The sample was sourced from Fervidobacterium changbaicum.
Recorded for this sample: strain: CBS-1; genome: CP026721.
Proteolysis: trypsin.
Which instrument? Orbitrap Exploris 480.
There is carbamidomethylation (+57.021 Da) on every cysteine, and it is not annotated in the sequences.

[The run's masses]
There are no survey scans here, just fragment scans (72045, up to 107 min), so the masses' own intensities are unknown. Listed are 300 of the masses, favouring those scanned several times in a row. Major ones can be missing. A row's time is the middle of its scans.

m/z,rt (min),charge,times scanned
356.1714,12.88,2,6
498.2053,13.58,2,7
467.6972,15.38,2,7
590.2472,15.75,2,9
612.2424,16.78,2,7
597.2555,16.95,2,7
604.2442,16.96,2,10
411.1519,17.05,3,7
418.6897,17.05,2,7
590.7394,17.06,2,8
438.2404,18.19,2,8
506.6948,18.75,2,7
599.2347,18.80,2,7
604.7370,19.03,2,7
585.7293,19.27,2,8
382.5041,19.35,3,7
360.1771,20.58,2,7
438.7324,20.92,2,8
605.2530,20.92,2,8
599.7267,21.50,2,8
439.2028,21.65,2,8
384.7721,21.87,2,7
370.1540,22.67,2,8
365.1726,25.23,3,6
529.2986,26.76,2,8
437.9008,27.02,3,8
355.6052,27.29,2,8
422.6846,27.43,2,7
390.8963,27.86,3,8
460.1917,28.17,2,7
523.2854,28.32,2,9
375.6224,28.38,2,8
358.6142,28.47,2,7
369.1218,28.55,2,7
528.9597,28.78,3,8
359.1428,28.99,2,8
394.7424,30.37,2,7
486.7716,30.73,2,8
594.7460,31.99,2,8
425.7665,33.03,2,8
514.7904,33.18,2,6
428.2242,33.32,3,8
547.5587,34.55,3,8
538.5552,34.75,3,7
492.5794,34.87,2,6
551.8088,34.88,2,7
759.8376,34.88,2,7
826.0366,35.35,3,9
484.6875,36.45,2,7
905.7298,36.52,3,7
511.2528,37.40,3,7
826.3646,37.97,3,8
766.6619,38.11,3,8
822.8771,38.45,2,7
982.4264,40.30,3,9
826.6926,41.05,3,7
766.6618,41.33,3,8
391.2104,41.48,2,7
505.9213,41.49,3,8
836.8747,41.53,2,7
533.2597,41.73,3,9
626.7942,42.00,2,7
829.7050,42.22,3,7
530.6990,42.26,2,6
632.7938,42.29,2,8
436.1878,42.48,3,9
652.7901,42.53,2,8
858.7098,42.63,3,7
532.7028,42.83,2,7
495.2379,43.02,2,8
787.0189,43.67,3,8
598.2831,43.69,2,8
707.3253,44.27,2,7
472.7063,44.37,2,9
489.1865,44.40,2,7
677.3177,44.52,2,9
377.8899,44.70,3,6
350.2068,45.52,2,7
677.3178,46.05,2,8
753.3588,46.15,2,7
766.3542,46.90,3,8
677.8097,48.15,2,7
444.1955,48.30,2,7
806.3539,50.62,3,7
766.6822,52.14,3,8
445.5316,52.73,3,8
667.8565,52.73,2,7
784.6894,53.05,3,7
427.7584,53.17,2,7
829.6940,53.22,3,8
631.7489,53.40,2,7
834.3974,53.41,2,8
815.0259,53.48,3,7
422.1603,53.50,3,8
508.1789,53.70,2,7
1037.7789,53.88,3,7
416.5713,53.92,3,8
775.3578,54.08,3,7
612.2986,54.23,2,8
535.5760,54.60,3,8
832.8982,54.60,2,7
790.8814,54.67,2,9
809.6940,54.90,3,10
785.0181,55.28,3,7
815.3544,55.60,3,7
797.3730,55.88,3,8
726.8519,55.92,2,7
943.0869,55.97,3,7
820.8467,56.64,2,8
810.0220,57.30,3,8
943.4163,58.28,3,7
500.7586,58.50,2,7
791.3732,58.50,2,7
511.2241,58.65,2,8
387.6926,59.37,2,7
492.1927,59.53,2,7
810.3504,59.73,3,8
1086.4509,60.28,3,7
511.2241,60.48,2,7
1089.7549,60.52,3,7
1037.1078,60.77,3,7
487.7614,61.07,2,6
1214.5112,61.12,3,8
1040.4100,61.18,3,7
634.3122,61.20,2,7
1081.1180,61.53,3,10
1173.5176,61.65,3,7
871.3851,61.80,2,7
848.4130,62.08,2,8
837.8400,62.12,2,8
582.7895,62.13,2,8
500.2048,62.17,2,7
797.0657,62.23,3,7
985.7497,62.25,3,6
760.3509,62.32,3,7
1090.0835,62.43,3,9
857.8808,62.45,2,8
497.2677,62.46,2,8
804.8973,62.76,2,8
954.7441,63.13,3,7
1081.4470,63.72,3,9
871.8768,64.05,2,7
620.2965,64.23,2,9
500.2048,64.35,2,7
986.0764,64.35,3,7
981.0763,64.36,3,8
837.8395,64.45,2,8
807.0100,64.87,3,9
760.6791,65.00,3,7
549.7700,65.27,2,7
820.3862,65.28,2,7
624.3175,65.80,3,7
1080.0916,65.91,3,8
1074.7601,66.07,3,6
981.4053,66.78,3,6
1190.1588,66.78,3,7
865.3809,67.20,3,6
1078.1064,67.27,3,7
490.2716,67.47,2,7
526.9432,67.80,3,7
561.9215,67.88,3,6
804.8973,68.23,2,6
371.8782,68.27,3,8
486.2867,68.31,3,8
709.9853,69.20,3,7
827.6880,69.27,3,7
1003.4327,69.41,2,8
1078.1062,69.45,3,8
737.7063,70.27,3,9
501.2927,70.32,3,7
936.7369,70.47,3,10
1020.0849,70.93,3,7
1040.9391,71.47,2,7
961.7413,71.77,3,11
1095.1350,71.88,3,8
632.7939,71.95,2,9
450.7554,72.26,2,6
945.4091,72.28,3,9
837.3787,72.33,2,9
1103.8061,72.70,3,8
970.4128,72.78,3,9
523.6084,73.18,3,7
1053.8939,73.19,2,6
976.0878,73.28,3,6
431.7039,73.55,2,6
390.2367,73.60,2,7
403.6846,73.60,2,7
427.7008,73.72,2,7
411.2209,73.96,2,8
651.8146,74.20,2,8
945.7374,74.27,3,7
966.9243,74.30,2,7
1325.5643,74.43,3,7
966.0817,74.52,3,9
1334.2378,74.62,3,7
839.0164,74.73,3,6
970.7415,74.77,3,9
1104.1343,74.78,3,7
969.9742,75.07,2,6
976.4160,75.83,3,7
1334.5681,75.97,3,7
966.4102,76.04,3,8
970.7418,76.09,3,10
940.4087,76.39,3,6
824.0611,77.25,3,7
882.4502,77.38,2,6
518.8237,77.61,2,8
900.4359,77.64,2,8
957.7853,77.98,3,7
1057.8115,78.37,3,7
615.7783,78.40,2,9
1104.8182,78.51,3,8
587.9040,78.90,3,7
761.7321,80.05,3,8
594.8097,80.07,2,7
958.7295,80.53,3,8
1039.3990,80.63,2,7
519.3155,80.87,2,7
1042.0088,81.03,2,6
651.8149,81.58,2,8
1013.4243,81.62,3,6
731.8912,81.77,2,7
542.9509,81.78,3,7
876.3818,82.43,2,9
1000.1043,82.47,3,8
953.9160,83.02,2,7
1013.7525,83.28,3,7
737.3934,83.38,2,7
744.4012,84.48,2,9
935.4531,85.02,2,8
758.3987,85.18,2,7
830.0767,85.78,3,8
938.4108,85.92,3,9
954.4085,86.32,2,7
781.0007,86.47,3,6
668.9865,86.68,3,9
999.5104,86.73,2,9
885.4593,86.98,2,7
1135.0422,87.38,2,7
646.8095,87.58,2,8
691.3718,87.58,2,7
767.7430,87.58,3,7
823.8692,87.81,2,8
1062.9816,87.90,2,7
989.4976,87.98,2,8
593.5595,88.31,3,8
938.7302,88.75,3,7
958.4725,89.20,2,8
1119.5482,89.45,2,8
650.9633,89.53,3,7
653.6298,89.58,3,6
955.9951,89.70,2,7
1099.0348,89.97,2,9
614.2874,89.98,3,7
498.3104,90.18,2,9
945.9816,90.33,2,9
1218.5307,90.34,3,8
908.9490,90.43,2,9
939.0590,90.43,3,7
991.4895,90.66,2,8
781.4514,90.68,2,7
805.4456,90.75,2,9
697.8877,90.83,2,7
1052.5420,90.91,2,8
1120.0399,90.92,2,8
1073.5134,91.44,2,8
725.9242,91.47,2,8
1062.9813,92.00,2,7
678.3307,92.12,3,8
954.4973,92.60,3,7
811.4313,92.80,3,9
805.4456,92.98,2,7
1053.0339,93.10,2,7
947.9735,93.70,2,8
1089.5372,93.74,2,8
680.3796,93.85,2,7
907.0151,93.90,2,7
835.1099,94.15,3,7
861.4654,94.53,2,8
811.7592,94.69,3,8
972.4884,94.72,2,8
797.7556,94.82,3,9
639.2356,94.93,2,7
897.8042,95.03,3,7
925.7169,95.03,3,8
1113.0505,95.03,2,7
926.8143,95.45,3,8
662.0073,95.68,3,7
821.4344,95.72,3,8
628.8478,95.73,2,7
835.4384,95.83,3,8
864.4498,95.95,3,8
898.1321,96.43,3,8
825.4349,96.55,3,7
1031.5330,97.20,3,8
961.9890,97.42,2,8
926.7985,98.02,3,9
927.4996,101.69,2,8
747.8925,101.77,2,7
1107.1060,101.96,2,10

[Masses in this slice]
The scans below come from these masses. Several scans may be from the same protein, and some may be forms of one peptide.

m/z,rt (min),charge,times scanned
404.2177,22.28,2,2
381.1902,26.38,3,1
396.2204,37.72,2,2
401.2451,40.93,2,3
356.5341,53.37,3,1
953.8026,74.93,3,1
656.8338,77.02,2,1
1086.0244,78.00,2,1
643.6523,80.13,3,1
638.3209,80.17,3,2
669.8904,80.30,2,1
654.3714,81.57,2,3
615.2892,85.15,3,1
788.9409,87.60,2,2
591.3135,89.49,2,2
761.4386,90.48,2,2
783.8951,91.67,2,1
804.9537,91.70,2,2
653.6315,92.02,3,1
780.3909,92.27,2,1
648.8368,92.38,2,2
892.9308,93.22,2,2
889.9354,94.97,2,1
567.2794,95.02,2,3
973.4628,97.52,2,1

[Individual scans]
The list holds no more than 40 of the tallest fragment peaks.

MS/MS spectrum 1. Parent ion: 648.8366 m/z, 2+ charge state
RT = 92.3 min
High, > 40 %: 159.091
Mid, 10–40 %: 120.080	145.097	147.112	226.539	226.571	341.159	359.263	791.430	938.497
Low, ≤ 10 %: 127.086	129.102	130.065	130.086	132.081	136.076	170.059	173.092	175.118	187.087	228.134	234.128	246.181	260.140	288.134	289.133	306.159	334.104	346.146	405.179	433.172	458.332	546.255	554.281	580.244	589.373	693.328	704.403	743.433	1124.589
Explained peaks: 120.080 is F immonium, 129.102 is y1-H2O, 130.086 is y1-NH3, 145.097 is a2, 147.112 is y1, 159.091 is W immonium, 173.092 is b2, 246.181 is y2, 260.140 is TW-CO internal, 288.134 is TW internal, 334.104 is SDM internal, 341.159 is b3-H2O, 359.263 is y3, 433.172 is SDMV internal, 458.332 is y4, 554.281 is y9-NH3++, 589.373 is y5, 704.403 is y6, 791.430 is y7, 938.497 is y8
What it could be: {"ATWFSDMVLVK": "99%"}
Source protein: Uncharacterized protein (CBS1_07155, A0AAE5XCQ6)

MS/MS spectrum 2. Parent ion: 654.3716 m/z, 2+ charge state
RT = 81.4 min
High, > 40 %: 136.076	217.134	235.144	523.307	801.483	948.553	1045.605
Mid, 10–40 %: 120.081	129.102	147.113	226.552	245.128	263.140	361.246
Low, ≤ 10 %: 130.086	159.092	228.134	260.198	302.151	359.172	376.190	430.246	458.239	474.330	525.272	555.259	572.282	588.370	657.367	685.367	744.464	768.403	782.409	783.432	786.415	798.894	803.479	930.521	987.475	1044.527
Explained peaks: 120.081 is F immonium, 129.102 is y1-H2O, 130.086 is y1-NH3, 136.076 is Y immonium, 147.113 is y1, 228.134 is NL internal, 235.144 is a2, 245.128 is b2-H2O, 260.198 is y2, 263.140 is b2, 302.151 is PFG internal, 359.172 is PFGG internal, 361.246 is y3, 458.239 is PFGGV internal, 474.330 is y4, 523.307 is y10++, 572.282 is PFGGVN internal, 588.370 is y5, 744.464 is y7, 801.483 is y8, 948.553 is y9, 1045.605 is y10
What it could be: {"YVPFGGVNLTLK": "99%"}
Source protein: Uncharacterized protein (CBS1_07155, A0AAE5XCQ6)

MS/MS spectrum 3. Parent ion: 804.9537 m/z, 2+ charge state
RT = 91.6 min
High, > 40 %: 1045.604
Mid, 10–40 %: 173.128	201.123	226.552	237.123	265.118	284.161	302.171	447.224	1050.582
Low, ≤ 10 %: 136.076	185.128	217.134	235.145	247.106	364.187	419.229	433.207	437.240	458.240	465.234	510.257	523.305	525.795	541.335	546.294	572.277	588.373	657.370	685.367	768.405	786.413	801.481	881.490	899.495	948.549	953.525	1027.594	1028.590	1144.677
Compared with scan 2, the neutral mass is about 301.16 Da heavier. The peaks in common include scan 2's y5, y8, y9, y10 and y10++.
Explained peaks: 136.076 is Y immonium, 173.128 is a2, 201.123 is b2, 237.123 is TY-CO internal, 247.106 is TY-H2O internal, 265.118 is TY internal, 284.161 is b3-H2O, 302.171 is b3, 364.187 is TYV internal, 437.240 is a4, 447.224 is b4-H2O, 458.240 is PFGGV internal, 465.234 is b4, 523.305 is y10++, 546.294 is b5-H2O, 588.373 is y5, 801.481 is y8, 948.549 is y9, 1027.594 is y10-H2O, 1028.590 is y10-H2O iso1, 1045.604 is y10, 1144.677 is y11
What it could be: {"SITYVPFGGVNLTLK": "99%"}
Source protein: Uncharacterized protein (CBS1_07155, A0AAE5XCQ6)

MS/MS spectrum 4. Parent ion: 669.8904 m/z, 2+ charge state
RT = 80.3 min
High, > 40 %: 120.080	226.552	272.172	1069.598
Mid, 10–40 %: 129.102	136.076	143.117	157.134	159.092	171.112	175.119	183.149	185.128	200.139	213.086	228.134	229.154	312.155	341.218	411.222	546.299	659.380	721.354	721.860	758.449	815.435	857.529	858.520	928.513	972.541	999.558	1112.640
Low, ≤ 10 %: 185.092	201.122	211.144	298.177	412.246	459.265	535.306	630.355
Explained peaks: 143.117 is a2, 171.112 is b2, 175.119 is y1, 312.155 is VPD internal, 411.222 is VPDV internal, 459.265 is y4, 535.306 is y10++, 546.299 is y5, 659.380 is y6, 758.449 is y7, 857.529 is y8, 972.541 is y9, 1069.598 is y10
What it could be: {"GIVPDVVISGINR": "99%"}
Source protein: 5'-nucleotidase SurE (surE, A0ABX5QRB2)

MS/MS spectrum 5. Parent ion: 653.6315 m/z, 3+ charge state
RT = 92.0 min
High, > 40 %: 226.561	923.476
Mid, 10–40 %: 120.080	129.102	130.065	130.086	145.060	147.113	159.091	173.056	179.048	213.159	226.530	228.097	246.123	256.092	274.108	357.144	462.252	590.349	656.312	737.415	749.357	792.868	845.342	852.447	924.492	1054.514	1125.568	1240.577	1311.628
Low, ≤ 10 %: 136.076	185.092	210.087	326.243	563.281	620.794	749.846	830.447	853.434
Explained peaks: 120.080 is F immonium, 129.102 is y1-H2O, 130.086 is y1-NH3, 145.060 is a2, 147.113 is y1, 159.091 is W immonium, 173.056 is b2, 256.092 is b3-H2O, 274.108 is b3, 357.144 is b4-H2O, 462.252 is y4, 563.281 is y10++, 590.349 is y5, 620.794 is y11++, 656.312 is y12++, 737.415 is y6, 749.357 is y13++, 792.868 is y14++, 852.447 is y7, 923.476 is y8, 1054.514 is y9, 1125.568 is y10, 1240.577 is y11, 1311.628 is y12
What it could be: {"DGTTSWADAMADFKDSLK": "99%"}
Source protein: Uncharacterized protein (CBS1_07155, A0AAE5XCQ6)

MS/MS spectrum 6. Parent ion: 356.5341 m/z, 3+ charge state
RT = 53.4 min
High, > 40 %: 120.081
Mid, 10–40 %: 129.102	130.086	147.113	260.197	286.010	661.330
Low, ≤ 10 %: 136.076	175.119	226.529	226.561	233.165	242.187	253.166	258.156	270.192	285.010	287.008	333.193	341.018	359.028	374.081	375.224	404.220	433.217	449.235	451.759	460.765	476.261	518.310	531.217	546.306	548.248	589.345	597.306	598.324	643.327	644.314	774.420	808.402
Explained peaks: 120.081 is F immonium, 129.102 is y1-H2O, 130.086 is y1-NH3, 147.113 is y1, 233.165 is a2, 242.187 is y2-H2O, 260.197 is y2, 270.192 is LR internal, 375.224 is y3, 404.220 is y6++, 433.217 is REF internal, 451.759 is y7-H2O++, 460.765 is y7++, 518.310 is a4, 546.306 is b4, 548.248 is REFD internal, 808.402 is b6
What it could be: {"FLREFDLK": "95%"}
Source protein: 5'-nucleotidase SurE (surE, A0ABX5QRB2)

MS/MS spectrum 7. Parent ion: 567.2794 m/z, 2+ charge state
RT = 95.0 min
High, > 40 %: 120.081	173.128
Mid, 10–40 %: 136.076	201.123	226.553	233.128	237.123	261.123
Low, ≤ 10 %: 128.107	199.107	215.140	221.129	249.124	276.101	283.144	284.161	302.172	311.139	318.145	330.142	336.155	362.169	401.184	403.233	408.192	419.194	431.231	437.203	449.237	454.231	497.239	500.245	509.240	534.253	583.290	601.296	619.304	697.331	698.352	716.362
Explained peaks: 120.081 is F immonium, 136.076 is Y immonium, 173.128 is a2, 199.107 is TP internal, 201.123 is b2, 215.140 is IT internal, 221.129 is TF-CO internal, 233.128 is PY-CO internal, 237.123 is y2, 249.124 is TF internal, 261.123 is PY internal, 283.144 is YF-CO internal, 284.161 is b3-H2O, 302.172 is b3, 311.139 is YF internal, 318.145 is TFS-H2O internal, 336.155 is TFS internal, 362.169 is TPY internal, 408.192 is PYF internal, 431.231 is b4-H2O, 437.203 is TFST internal, 449.237 is b4, 497.239 is y4, 509.240 is TPYF internal, 619.304 is b6-H2O, 716.362 is b7-H2O
What it could be: {"SITFSTPYFA": "99%"}
Source protein: Uncharacterized protein (CBS1_07155, A0AAE5XCQ6)

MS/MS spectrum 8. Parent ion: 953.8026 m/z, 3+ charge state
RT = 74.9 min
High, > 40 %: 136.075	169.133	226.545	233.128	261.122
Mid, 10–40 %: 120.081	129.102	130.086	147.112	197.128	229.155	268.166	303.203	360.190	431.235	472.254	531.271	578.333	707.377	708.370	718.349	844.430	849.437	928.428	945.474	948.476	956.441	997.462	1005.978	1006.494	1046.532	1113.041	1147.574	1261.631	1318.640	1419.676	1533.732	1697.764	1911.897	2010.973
Explained peaks: 120.081 is F immonium, 129.102 is y1-H2O, 130.086 is y1-NH3, 136.075 is Y immonium, 147.112 is y1, 169.133 is PV-CO internal, 197.128 is PV internal, 229.155 is y2-NH3, 233.128 is a2, 261.122 is b2, 268.166 is PVA internal, 303.203 is y3, 360.190 is b3, 431.235 is b4, 472.254 is PVAGF internal, 578.333 is y6, 707.377 is y7, 718.349 is b7-H2O, 844.430 is y8, 849.437 is b8, 945.474 is y9, 956.441 is y19++, 997.462 is y20-NH3++, 1005.978 is y20++, 1046.532 is y10, 1113.041 is y22++, 1147.574 is y11, 1261.631 is y12, 1318.640 is y13, 1419.676 is y14, 1533.732 is y15, 1911.897 is y19, 2010.973 is y20
What it could be: {"YPVAGFTIVGGTYNTGNTTTHEFGAGVK": "99%"}
Source protein: Uncharacterized protein (CBS1_07155, A0AAE5XCQ6)

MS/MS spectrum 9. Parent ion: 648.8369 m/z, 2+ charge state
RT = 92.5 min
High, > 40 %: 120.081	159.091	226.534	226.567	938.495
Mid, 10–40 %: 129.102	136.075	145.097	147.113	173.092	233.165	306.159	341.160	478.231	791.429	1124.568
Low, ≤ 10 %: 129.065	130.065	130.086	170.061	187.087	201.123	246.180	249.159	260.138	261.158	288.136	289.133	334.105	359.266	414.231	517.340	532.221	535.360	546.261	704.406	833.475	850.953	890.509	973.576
Same precursor as scan 1 and at about the same time. Recurring here: scan 1's b2, y1, y2, y3, y6, y7 and y8.
Explained peaks: 120.081 is F immonium, 129.102 is y1-H2O, 130.086 is y1-NH3, 145.097 is a2, 147.113 is y1, 159.091 is W immonium, 173.092 is b2, 246.180 is y2, 334.105 is SDM internal, 341.160 is b3-H2O, 359.266 is y3, 704.406 is y6, 791.429 is y7, 938.495 is y8, 1124.568 is y9
What it could be: {"ATWFSDMVLVK": "99%"}
Source protein: Uncharacterized protein (CBS1_07155, A0AAE5XCQ6)

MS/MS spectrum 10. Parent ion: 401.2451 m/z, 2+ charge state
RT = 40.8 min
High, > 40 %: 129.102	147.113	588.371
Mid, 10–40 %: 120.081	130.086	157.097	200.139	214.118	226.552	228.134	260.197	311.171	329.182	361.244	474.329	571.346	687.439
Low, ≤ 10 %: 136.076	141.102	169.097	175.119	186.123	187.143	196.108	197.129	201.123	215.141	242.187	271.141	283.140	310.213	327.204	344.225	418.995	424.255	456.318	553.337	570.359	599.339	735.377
Against scan 2, this peptide measures about 506.25 Da lighter. Shared peaks include that scan's y1, y2, y3, y4 and y5.
Explained peaks: 129.102 is y1-H2O, 130.086 is y1-NH3, 147.113 is y1, 157.097 is GV internal, 186.123 is a3, 187.143 is LT-CO internal, 196.108 is b3-H2O, 197.129 is LT-H2O internal, 200.139 is NL-CO internal, 214.118 is b3, 215.141 is LT internal, 228.134 is NL internal, 242.187 is y2-H2O, 260.197 is y2, 271.141 is GVN internal, 311.171 is NLT-H2O internal, 327.204 is VNL internal, 329.182 is NLT internal, 344.225 is y6++, 361.244 is y3, 456.318 is y4-H2O, 474.329 is y4, 570.359 is y5-H2O, 571.346 is y5-NH3, 588.371 is y5, 687.439 is y6
What it could be: {"GGVNLTLK": "99%"}
Source protein: Uncharacterized protein (CBS1_07155, A0AAE5XCQ6)

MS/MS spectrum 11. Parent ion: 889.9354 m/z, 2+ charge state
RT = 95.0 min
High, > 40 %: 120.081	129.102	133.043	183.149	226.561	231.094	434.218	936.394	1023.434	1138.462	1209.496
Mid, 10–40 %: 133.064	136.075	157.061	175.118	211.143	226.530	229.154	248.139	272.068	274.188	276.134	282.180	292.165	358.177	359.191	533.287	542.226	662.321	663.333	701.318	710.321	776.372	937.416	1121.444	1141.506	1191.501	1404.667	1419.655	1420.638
Explained peaks: 120.081 is F immonium, 136.075 is Y immonium, 231.094 is y2, 248.139 is a2, 276.134 is b2, 358.177 is b3-NH3, 359.191 is y3, 1141.506 is b10-NH3, 1404.667 is y12
What it could be: {"QFVSDYFTGLVYKPD": "50%", "none of these": "50%"}
Source protein: Uncharacterized protein (CBS1_07155, A0AAE5XCQ6), if the peptide is right

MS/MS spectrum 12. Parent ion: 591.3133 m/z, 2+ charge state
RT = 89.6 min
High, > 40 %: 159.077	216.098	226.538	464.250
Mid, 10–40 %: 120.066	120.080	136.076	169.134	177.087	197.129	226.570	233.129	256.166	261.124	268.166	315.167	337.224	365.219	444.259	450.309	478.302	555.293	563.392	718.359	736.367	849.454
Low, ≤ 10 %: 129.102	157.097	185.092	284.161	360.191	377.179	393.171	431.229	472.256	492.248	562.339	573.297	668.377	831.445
Relative to scan 8, this peptide measures about 1677.77 Da lighter. The peaks in common include scan 8's b2, b3, b4 and b8.
Explained peaks: 120.066 is y1, 120.080 is F immonium, 129.102 is VG-CO internal, 136.076 is Y immonium, 157.097 is VG internal, 159.077 is y2-H2O, 169.134 is PV-CO internal, 177.087 is y2, 197.129 is PV internal, 216.098 is y3-H2O, 233.129 is a2, 261.124 is b2, 268.166 is PVA internal, 315.167 is y4-H2O, 360.191 is b3, 377.179 is AGFT internal, 431.229 is b4, 472.256 is PVAGF internal, 718.359 is b7-H2O, 736.367 is b7, 831.445 is b8-H2O, 849.454 is b8
What it could be: {"YPVAGFTIVGGT": "99%"}
Source protein: Uncharacterized protein (CBS1_07155, A0AAE5XCQ6)

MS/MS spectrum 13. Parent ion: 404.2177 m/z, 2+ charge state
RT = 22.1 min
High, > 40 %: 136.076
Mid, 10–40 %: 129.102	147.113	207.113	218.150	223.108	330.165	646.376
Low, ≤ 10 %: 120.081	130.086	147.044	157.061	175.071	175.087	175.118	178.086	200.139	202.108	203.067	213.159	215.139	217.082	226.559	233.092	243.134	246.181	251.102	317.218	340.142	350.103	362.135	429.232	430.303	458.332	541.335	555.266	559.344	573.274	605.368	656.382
Relative to scan 1, this peptide measures about 489.24 Da lighter. Recurring here: that scan's y1, y2 and y4.
Explained peaks: 129.102 is y1-H2O, 130.086 is y1-NH3, 147.113 is y1, 175.071 is a2, 203.067 is b2, 246.181 is y2, 350.103 is b3, 458.332 is y4, 605.368 is y5
What it could be: {"SDM(+15.99)VLVK": "50%", "none of these": "50%"}
Source protein: Uncharacterized protein (CBS1_07155, A0AAE5XCQ6), if the peptide is right

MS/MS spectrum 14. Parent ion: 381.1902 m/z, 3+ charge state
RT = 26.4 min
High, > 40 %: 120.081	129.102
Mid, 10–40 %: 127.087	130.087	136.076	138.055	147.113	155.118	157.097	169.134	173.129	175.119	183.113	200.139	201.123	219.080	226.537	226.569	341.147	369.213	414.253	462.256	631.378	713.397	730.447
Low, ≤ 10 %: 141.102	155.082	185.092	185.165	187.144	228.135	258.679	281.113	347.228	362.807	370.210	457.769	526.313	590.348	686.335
Relative to scan 5, the neutral mass is about 817.32 Da lighter. Recurring here: that scan's y1, y4 and y5.
Explained peaks: 120.081 is F immonium, 129.102 is y1-H2O, 130.087 is y1-NH3, 147.113 is y1, 155.082 is b2-CH4SO, 219.080 is b2, 341.147 is b4-CH4SO, 347.228 is y3, 369.213 is y6++, 462.256 is y4, 590.348 is y5
What it could be: {"AM(+15.99)ADFKDSLK": "99%"}
Source protein: Uncharacterized protein (CBS1_07155, A0AAE5XCQ6)

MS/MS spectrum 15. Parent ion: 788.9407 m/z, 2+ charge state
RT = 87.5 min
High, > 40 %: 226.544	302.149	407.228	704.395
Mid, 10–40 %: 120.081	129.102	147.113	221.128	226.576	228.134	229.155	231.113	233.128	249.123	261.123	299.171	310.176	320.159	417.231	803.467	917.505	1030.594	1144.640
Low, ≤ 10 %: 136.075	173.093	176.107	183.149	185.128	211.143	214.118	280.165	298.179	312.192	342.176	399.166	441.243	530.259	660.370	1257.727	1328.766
Explained peaks: 120.081 is F immonium, 129.102 is y1-H2O, 136.075 is Y immonium, 147.113 is y1, 173.093 is TA internal, 183.149 is IP-CO internal, 185.128 is AL internal, 211.143 is IP internal, 214.118 is NV internal, 221.128 is a2, 228.134 is LN internal, 231.113 is b2-H2O, 233.128 is PY-CO internal, 249.123 is b2, 261.123 is PY internal, 299.171 is ALN internal, 302.149 is b3-H2O, 310.176 is y2, 320.159 is b3, 342.176 is NIN internal, 407.228 is y3, 441.243 is NINV internal, 530.259 is b5-NH3, 660.370 is b6, 704.395 is y6, 803.467 is y7, 917.505 is y8, 1030.594 is y9, 1144.640 is y10, 1257.727 is y11, 1328.766 is y12
What it could be: {"FTALNINVPSIPYK": "99%"}
Source protein: 5'-nucleotidase SurE (surE, A0ABX5QRB2)

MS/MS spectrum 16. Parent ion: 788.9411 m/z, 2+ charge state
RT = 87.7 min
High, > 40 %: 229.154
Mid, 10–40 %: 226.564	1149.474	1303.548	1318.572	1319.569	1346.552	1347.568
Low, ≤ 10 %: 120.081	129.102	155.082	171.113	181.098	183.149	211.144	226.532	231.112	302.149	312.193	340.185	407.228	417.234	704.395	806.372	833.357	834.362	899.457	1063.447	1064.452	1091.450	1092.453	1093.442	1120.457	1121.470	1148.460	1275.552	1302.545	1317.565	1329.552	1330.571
Explained peaks: 120.081 is F immonium, 129.102 is y1-H2O, 231.112 is b2-H2O, 302.149 is b3-H2O, 407.228 is y3, 704.395 is y6
What it could be: {"FTALNINVPSIPYK": "60%", "none of these": "40%"}
Source protein: 5'-nucleotidase SurE (surE, A0ABX5QRB2), if the peptide is right

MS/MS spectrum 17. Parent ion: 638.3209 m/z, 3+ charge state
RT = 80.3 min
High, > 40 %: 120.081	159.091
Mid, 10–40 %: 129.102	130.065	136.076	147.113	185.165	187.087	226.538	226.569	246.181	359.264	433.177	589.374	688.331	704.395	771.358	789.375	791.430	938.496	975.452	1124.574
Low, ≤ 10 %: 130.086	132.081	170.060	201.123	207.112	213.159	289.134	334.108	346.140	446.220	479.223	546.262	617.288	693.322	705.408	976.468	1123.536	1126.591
Against scan 9, this peptide measures about 616.28 Da heavier. Shared peaks include scan 9's y1, y2, y3, y6, y7, y8 and y9. Moved by the same mass: scan 9's b2 to 789.375 (b8 here).
Explained peaks: 120.081 is F immonium, 129.102 is y1-H2O, 130.086 is y1-NH3, 147.113 is y1, 159.091 is W immonium, 185.165 is VL-CO internal, 213.159 is VL internal, 246.181 is y2, 334.108 is SDM internal, 346.140 is DMV internal, 359.264 is y3, 433.177 is SDMV internal, 446.220 is b4, 479.223 is b9-H2O++, 589.374 is y5, 617.288 is b6, 688.331 is b7, 704.395 is y6, 771.358 is b8-H2O, 789.375 is b8, 791.430 is y7, 938.496 is y8, 975.452 is b9, 1124.574 is y9
What it could be: {"KTSEGNATWFSDMVLVK": "99%"}
Source protein: Uncharacterized protein (CBS1_07155, A0AAE5XCQ6)

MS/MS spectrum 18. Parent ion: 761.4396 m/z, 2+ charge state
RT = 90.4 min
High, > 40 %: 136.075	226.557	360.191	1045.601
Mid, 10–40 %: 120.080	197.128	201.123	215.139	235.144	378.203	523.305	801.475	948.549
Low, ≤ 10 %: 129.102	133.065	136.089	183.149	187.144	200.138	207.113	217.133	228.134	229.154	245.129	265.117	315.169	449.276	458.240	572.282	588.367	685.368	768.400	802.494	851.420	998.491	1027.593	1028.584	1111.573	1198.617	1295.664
Relative to scan 3, this peptide measures about 87.03 Da lighter. Recurring here: that scan's y5, y8, y9, y10 and y10++. Moved by the same mass: scan 3's b3 to 215.139 (b2 here), b4 to 378.203 (b3 here).
Explained peaks: 120.080 is F immonium, 129.102 is y1-H2O, 136.075 is Y immonium, 187.144 is a2, 197.128 is b2-H2O, 200.138 is NL-CO internal, 215.139 is b2, 217.133 is PF-CO internal, 228.134 is NL internal, 245.129 is PF internal, 265.117 is TY internal, 360.191 is b3-H2O, 378.203 is b3, 458.240 is PFGGV internal, 523.305 is y10++, 572.282 is PFGGVN internal, 588.367 is y5, 801.475 is y8, 948.549 is y9, 1027.593 is y10-H2O, 1028.584 is y10-NH3, 1045.601 is y10
What it could be: {"ITYVPFGGVNLTLK": "90%"}
Source protein: Uncharacterized protein (CBS1_07155, A0AAE5XCQ6)

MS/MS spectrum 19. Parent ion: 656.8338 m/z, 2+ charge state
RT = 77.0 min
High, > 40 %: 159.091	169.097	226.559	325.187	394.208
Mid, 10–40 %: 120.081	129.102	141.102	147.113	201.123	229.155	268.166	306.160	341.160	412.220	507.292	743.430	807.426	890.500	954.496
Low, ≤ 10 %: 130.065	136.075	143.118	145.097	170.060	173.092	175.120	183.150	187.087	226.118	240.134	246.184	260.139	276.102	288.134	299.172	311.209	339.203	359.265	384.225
Compared with scan 9, this peptide measures about 15.99 Da heavier. The peaks in common include scan 9's b2, y1, y2 and y3. Shifted by that mass: that scan's y7 to 807.426, y8 to 954.496.
Explained peaks: 120.081 is F immonium, 129.102 is y1-H2O, 145.097 is a2, 147.113 is y1, 159.091 is W immonium, 173.092 is b2, 229.155 is y2-NH3, 246.184 is y2, 341.160 is b3-H2O, 359.265 is y3, 743.430 is y7-CH4SO, 807.426 is y7, 890.500 is y8-CH4SO, 954.496 is y8
What it could be: {"ATWFSDM(+15.99)VLVK": "99%"}
Source protein: Uncharacterized protein (CBS1_07155, A0AAE5XCQ6)

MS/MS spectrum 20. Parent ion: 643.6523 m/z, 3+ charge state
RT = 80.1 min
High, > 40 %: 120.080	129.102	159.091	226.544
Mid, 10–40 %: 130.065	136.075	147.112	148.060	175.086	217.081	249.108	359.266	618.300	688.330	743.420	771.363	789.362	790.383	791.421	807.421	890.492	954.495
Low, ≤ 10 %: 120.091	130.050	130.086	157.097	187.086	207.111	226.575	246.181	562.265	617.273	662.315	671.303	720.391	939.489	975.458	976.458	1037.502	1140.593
Relative to scan 17, this peptide measures about 15.99 Da heavier. The peaks in common include that scan's b7, b8, b9, y1, y2 and y3. Shifted by that mass: scan 17's y6 to 720.391, y7 to 807.421, y8 to 954.495, y9 to 1140.593.
Explained peaks: 120.080 is F immonium, 129.102 is y1-H2O, 130.086 is y1-NH3, 147.112 is y1, 159.091 is W immonium, 217.081 is SE internal, 246.181 is y2, 359.266 is y3, 671.303 is b7-NH3, 688.330 is b7, 720.391 is y6, 771.363 is b8-H2O, 789.362 is b8, 807.421 is y7, 890.492 is y8-CH4SO, 954.495 is y8, 975.458 is b9, 976.458 is b9 iso1, 1140.593 is y9
What it could be: {"KTSEGNATWFSDM(+15.99)VLVK": "99%"}
Source protein: Uncharacterized protein (CBS1_07155, A0AAE5XCQ6)

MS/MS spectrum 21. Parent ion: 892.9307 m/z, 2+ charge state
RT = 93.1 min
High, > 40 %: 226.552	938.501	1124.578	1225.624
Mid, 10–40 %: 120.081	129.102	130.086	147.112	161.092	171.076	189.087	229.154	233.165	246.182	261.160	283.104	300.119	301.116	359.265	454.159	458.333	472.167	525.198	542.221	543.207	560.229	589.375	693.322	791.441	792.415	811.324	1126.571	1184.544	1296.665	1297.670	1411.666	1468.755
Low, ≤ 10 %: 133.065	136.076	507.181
Relative to scan 17, the neutral mass is about 128.09 Da lighter. The peaks in common include scan 17's y1, y2, y3, y5, y7, y8 and y9. Shifted by that mass: that scan's b7 to 560.229 (b6 here).
Explained peaks: 120.081 is F immonium, 129.102 is y1-H2O, 130.086 is y1-NH3, 147.112 is y1, 161.092 is a2, 171.076 is b2-H2O, 189.087 is b2, 229.154 is y2-NH3, 246.182 is y2, 283.104 is EGN-H2O internal, 300.119 is b3-H2O, 301.116 is EGN internal, 359.265 is y3, 458.333 is y4, 472.167 is b5-NH3, 542.221 is b6-H2O, 543.207 is b6-NH3, 560.229 is b6, 589.375 is y5, 791.441 is y7, 938.501 is y8, 1124.578 is y9, 1225.624 is y10, 1296.665 is y11, 1297.670 is y11 iso1
What it could be: {"TSEGNATWFSDMVLVK": "99%"}
Source protein: Uncharacterized protein (CBS1_07155, A0AAE5XCQ6)

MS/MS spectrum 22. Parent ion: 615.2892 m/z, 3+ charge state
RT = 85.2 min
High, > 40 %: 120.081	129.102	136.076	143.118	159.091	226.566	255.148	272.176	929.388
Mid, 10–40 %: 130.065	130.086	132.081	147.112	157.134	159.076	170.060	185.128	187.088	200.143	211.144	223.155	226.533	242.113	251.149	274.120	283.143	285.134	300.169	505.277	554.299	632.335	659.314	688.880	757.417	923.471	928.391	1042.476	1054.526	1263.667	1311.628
Compared with scan 5, the neutral mass is about 115.03 Da lighter. Recurring here: that scan's y1, y8, y9 and y12. Moved by the same mass: scan 5's b3 to 159.076 (b2 here).
Explained peaks: 120.081 is F immonium, 129.102 is y1-H2O, 130.086 is y1-NH3, 147.112 is y1, 159.076 is b2, 159.091 is W immonium, 242.113 is b3-H2O, 274.120 is AMA internal, 923.471 is y8, 1054.526 is y9, 1311.628 is y12
What it could be: {"GTTSWADAMADFKDSLK": "90%"}
Source protein: Uncharacterized protein (CBS1_07155, A0AAE5XCQ6)

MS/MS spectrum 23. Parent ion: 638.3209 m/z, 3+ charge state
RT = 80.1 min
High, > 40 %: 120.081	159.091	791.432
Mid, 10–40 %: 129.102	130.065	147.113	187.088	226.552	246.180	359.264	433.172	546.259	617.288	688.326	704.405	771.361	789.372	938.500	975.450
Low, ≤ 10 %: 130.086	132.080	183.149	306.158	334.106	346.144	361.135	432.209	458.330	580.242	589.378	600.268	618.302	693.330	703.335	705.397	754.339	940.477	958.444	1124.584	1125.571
Same precursor as scan 17 and at about the same time. The peaks in common include that scan's y1, y2, y3, y5, y6, y7, y8 and y9.
Explained peaks: 120.081 is F immonium, 129.102 is y1-H2O, 130.086 is y1-NH3, 147.113 is y1, 159.091 is W immonium, 246.180 is y2, 334.106 is SDM internal, 346.144 is DMV internal, 359.264 is y3, 433.172 is SDMV internal, 458.330 is y4, 589.378 is y5, 600.268 is b6-NH3, 617.288 is b6, 688.326 is b7, 704.405 is y6, 771.361 is b8-H2O, 789.372 is b8, 791.432 is y7, 938.500 is y8, 975.450 is b9, 1124.584 is y9
What it could be: {"KTSEGNATWFSDMVLVK": "99%"}
Source protein: Uncharacterized protein (CBS1_07155, A0AAE5XCQ6)

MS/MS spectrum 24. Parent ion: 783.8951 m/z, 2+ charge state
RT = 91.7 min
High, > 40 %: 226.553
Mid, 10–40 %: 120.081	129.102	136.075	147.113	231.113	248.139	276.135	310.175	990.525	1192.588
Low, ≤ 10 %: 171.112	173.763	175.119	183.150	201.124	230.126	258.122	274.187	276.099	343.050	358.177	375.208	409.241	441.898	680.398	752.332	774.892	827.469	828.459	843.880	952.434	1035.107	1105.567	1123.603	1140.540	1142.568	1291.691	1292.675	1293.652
Explained peaks: 120.081 is F immonium, 129.102 is y1-H2O, 136.075 is Y immonium, 147.113 is y1, 171.112 is GL internal, 248.139 is a2, 258.122 is b2-H2O, 276.135 is b2, 310.175 is y2, 358.177 is b3-NH3, 375.208 is b3, 409.241 is y3, 680.398 is y6, 774.892 is precursor-H2O++, 827.469 is y7, 990.525 is y8, 1105.567 is y9, 1140.540 is b10-H2O, 1192.588 is y10
What it could be: {"QFVSDYFTGLVYK": "99%"}
Source protein: Uncharacterized protein (CBS1_07155, A0AAE5XCQ6)

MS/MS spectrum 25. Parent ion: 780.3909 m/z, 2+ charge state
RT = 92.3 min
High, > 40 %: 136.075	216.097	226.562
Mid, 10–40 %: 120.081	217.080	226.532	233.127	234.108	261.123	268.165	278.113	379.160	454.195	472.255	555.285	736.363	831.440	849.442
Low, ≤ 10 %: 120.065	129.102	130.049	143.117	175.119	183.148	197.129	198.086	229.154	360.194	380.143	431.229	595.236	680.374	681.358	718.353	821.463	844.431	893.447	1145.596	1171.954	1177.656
Compared with scan 12, the neutral mass is about 378.16 Da heavier. Recurring here: scan 12's b2, b3, b4, b7, b8 and y1.
Explained peaks: 120.065 is y1, 120.081 is F immonium, 136.075 is Y immonium, 197.129 is PV internal, 216.097 is y2-H2O, 217.080 is y2-NH3, 233.127 is a2, 234.108 is y2, 261.123 is b2, 268.165 is PVA internal, 278.113 is YN internal, 360.194 is b3, 379.160 is y3-H2O, 380.143 is y3-NH3, 431.229 is b4, 472.255 is PVAGF internal, 595.236 is y6-NH3, 718.353 is b7-H2O, 736.363 is b7, 831.440 is b8-H2O, 849.442 is b8, 1145.596 is b12-H2O
What it could be: {"YPVAGFTIVGGTYNT": "99%"}
Source protein: Uncharacterized protein (CBS1_07155, A0AAE5XCQ6)

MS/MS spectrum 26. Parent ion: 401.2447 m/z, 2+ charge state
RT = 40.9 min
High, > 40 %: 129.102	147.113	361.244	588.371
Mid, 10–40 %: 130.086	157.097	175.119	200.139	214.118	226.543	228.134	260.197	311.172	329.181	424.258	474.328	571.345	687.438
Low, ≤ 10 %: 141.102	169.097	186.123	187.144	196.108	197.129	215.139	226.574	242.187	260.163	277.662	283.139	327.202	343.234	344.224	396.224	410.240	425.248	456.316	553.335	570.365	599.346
Same precursor as scan 10 and at about the same time. Recurring here: scan 10's b3, y1, y2, y3, y4, y5, y6 and y6++.
Explained peaks: 129.102 is y1-H2O, 130.086 is y1-NH3, 147.113 is y1, 157.097 is GV internal, 186.123 is a3, 187.144 is LT-CO internal, 196.108 is b3-H2O, 197.129 is LT-H2O internal, 200.139 is NL-CO internal, 214.118 is b3, 215.139 is LT internal, 228.134 is NL internal, 242.187 is y2-H2O, 260.197 is y2, 311.172 is NLT-H2O internal, 327.202 is VNL internal, 329.181 is NLT internal, 343.234 is y3-H2O, 344.224 is y6++, 361.244 is y3, 456.316 is y4-H2O, 474.328 is y4, 570.365 is y5-H2O, 571.345 is y5-NH3, 588.371 is y5, 687.438 is y6
What it could be: {"GGVNLTLK": "99%"}
Source protein: Uncharacterized protein (CBS1_07155, A0AAE5XCQ6)

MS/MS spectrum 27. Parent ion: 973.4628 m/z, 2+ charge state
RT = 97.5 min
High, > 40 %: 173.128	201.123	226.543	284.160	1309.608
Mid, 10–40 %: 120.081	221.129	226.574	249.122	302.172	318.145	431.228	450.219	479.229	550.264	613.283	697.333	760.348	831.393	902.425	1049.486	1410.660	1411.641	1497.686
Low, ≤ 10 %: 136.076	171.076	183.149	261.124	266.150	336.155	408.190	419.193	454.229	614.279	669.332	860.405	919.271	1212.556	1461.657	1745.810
Relative to scan 7, this peptide measures about 812.37 Da heavier. The peaks in common include scan 7's b2 and b3. Moved by the same mass: that scan's y2 to 1049.486 (y9 here), y4 to 1309.608 (y11 here).
Explained peaks: 120.081 is F immonium, 136.076 is Y immonium, 173.128 is a2, 201.123 is b2, 221.129 is TF-CO internal, 249.122 is TF internal, 261.124 is PY internal, 284.160 is b3-H2O, 302.172 is b3, 318.145 is TFS-H2O internal, 336.155 is TFS internal, 408.190 is PYF internal, 431.228 is b4-H2O, 450.219 is y4, 479.229 is PYFA internal, 550.264 is PYFAA internal, 613.283 is y5, 697.333 is PYFAAF internal, 760.348 is y6, 831.393 is y7, 902.425 is y8, 1049.486 is y9, 1212.556 is y10, 1309.608 is y11, 1410.660 is y12, 1497.686 is y13, 1745.810 is y15
What it could be: {"SITFSTPYFAAFYSTDK": "99%"}
Source protein: Uncharacterized protein (CBS1_07155, A0AAE5XCQ6)

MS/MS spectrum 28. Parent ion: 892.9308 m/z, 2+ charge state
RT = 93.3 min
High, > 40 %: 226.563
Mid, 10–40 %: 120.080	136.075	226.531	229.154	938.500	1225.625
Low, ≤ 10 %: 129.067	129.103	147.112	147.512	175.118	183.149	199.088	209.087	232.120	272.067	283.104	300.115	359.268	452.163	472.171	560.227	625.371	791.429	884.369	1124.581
The same precursor as scan 21 and at about the same time. Shared peaks include that scan's b6, y1, y3, y7, y8, y9 and y10.
Explained peaks: 120.080 is F immonium, 129.103 is y1-H2O, 147.112 is y1, 229.154 is y2-NH3, 300.115 is b3-H2O, 359.268 is y3, 472.171 is b5-NH3, 560.227 is b6, 791.429 is y7, 938.500 is y8, 1124.581 is y9, 1225.625 is y10
What it could be: {"TSEGNATWFSDMVLVK": "90%"}
Source protein: Uncharacterized protein (CBS1_07155, A0AAE5XCQ6)

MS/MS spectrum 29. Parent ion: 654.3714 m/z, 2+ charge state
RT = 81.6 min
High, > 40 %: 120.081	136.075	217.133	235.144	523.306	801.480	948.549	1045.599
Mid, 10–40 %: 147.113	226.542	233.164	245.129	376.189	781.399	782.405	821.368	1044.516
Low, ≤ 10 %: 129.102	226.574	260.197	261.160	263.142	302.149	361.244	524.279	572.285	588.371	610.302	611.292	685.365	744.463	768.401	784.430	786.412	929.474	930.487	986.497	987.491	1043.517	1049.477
Same precursor as scan 2 and at about the same time. Shared peaks include scan 2's y2, y3, y5, y7, y8, y9, y10 and y10++.
Explained peaks: 120.081 is F immonium, 129.102 is y1-H2O, 136.075 is Y immonium, 147.113 is y1, 235.144 is a2, 245.129 is b2-H2O, 260.197 is y2, 263.142 is b2, 302.149 is PFG internal, 361.244 is y3, 523.306 is y10++, 572.285 is PFGGVN internal, 588.371 is y5, 744.463 is y7, 801.480 is y8, 948.549 is y9, 1045.599 is y10
What it could be: {"YVPFGGVNLTLK": "99%"}
Source protein: Uncharacterized protein (CBS1_07155, A0AAE5XCQ6)

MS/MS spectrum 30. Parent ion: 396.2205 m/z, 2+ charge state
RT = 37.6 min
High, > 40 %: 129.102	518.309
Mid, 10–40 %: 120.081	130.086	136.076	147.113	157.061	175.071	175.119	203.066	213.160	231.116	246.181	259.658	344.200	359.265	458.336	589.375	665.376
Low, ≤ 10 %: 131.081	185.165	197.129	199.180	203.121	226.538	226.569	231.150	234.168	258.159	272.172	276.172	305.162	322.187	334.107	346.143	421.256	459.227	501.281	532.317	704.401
Compared with scan 1, this peptide measures about 505.23 Da lighter. The peaks in common include that scan's y1, y2, y3, y4, y5 and y6.
Explained peaks: 129.102 is y1-H2O, 130.086 is y1-NH3, 147.113 is y1, 175.071 is a2, 203.066 is b2, 246.181 is y2, 334.107 is b3, 344.200 is MVL internal, 346.143 is DMV internal, 359.265 is y3, 458.336 is y4, 459.227 is DMVL internal, 589.375 is y5, 704.401 is y6
What it could be: {"SDMVLVK": "99%"}
Source protein: Uncharacterized protein (CBS1_07155, A0AAE5XCQ6)

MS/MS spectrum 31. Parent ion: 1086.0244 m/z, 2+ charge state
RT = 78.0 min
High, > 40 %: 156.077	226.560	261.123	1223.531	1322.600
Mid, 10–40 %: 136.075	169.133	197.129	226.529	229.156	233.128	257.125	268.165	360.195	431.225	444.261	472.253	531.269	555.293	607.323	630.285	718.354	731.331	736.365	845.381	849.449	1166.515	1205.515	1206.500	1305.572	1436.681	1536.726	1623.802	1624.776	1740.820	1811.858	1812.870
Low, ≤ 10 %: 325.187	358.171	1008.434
Compared with scan 25, the neutral mass is about 611.27 Da heavier. Shared peaks include that scan's b2, b3, b4, b7 and b8. Moved by the same mass: that scan's y1 to 731.331 (y7 here), y2 to 845.381 (y8 here).
Explained peaks: 136.075 is Y immonium, 156.077 is y1, 169.133 is PV-CO internal, 197.129 is PV internal, 233.128 is a2, 257.125 is y2, 261.123 is b2, 268.165 is PVA internal, 325.187 is PVAG internal, 358.171 is y3, 360.195 is b3, 431.225 is b4, 472.253 is PVAGF internal, 630.285 is y6, 718.354 is y14++, 731.331 is y7, 736.365 is b7, 845.381 is y8, 849.449 is b8, 1008.434 is y9, 1166.515 is y11, 1205.515 is y12-H2O, 1206.500 is y12-NH3, 1223.531 is y12, 1305.572 is y13-NH3, 1322.600 is y13, 1536.726 is y15, 1740.820 is y17, 1811.858 is y18, 1812.870 is y18 iso1
What it could be: {"YPVAGFTIVGGTYNTGNTTTH": "99%"}
Source protein: Uncharacterized protein (CBS1_07155, A0AAE5XCQ6)

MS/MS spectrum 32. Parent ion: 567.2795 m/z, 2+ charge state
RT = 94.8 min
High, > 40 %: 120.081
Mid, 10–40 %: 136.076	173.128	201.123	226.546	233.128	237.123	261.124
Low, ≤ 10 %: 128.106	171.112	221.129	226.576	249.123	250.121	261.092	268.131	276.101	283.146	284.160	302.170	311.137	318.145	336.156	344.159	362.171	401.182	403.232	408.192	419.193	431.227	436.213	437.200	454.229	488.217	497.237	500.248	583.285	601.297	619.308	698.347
Same precursor as scan 7 and at about the same time. Recurring here: scan 7's b2, b3, y2 and y4.
Explained peaks: 120.081 is F immonium, 136.076 is Y immonium, 173.128 is a2, 201.123 is b2, 221.129 is TF-CO internal, 233.128 is PY-CO internal, 237.123 is y2, 249.123 is TF internal, 261.124 is PY internal, 283.146 is YF-CO internal, 284.160 is b3-H2O, 302.170 is b3, 311.137 is YF internal, 318.145 is TFS-H2O internal, 336.156 is TFS internal, 344.159 is TPY-H2O internal, 362.171 is TPY internal, 408.192 is PYF internal, 431.227 is b4-H2O, 437.200 is TFST internal, 497.237 is y4, 619.308 is b6-H2O
What it could be: {"SITFSTPYFA": "70%", "none of these": "30%"}
Source protein: Uncharacterized protein (CBS1_07155, A0AAE5XCQ6), if the peptide is right

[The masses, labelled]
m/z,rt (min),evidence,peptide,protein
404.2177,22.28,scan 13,SDM(+15.99)VLVK (uncertain),"Uncharacterized protein (A0AAE5XCQ6), if the peptide is right"
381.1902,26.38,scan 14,AM(+15.99)ADFKDSLK,Uncharacterized protein (A0AAE5XCQ6)
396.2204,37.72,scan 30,SDMVLVK,Uncharacterized protein (A0AAE5XCQ6)
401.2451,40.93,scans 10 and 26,GGVNLTLK,Uncharacterized protein (A0AAE5XCQ6)
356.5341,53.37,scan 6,FLREFDLK,surE
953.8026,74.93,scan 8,YPVAGFTIVGGTYNTGNTTTHEFGAGVK,Uncharacterized protein (A0AAE5XCQ6)
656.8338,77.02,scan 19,ATWFSDM(+15.99)VLVK,Uncharacterized protein (A0AAE5XCQ6)
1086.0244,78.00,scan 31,YPVAGFTIVGGTYNTGNTTTH,Uncharacterized protein (A0AAE5XCQ6)
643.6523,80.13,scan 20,KTSEGNATWFSDM(+15.99)VLVK,Uncharacterized protein (A0AAE5XCQ6)
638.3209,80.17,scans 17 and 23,KTSEGNATWFSDMVLVK,Uncharacterized protein (A0AAE5XCQ6)
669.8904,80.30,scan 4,GIVPDVVISGINR,surE
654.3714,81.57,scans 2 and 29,YVPFGGVNLTLK,Uncharacterized protein (A0AAE5XCQ6)
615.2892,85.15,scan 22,GTTSWADAMADFKDSLK,Uncharacterized protein (A0AAE5XCQ6)
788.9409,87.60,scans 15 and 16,FTALNINVPSIPYK,surE
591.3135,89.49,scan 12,YPVAGFTIVGGT,Uncharacterized protein (A0AAE5XCQ6)
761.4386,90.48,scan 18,ITYVPFGGVNLTLK,Uncharacterized protein (A0AAE5XCQ6)
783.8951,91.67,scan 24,QFVSDYFTGLVYK,Uncharacterized protein (A0AAE5XCQ6)
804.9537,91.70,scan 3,SITYVPFGGVNLTLK,Uncharacterized protein (A0AAE5XCQ6)
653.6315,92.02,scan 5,DGTTSWADAMADFKDSLK,Uncharacterized protein (A0AAE5XCQ6)
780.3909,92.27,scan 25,YPVAGFTIVGGTYNT,Uncharacterized protein (A0AAE5XCQ6)
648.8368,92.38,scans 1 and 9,ATWFSDMVLVK,Uncharacterized protein (A0AAE5XCQ6)
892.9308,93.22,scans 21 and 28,TSEGNATWFSDMVLVK,Uncharacterized protein (A0AAE5XCQ6)
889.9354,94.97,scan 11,QFVSDYFTGLVYKPD (only a guess),"Uncharacterized protein (A0AAE5XCQ6), if the peptide is right"
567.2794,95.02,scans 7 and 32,SITFSTPYFA,Uncharacterized protein (A0AAE5XCQ6)
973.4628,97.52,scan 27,SITFSTPYFAAFYSTDK,Uncharacterized protein (A0AAE5XCQ6)

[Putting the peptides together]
- Scans 1, 2, 3, 5, 7, 8, 9, 10, 12, 14, 17, 18, 19, 20, 21, 22, 23, 24, 25, 26, 27, 28, 29, 30 and 31: 18 peptides of Uncharacterized protein (CBS1_07155, A0AAE5XCQ6). These scans cover residues 75-119, 121-138 and 154-198 of its 445 residues. Scans 11, 13 and 32 may belong here too.
- Scans 4, 6 and 15: 3 peptides of 5'-nucleotidase SurE (surE, A0ABX5QRB2). These scans cover residues 87-99, 149-156 and 161-174 of its 263 residues. Scan 16 may belong here too.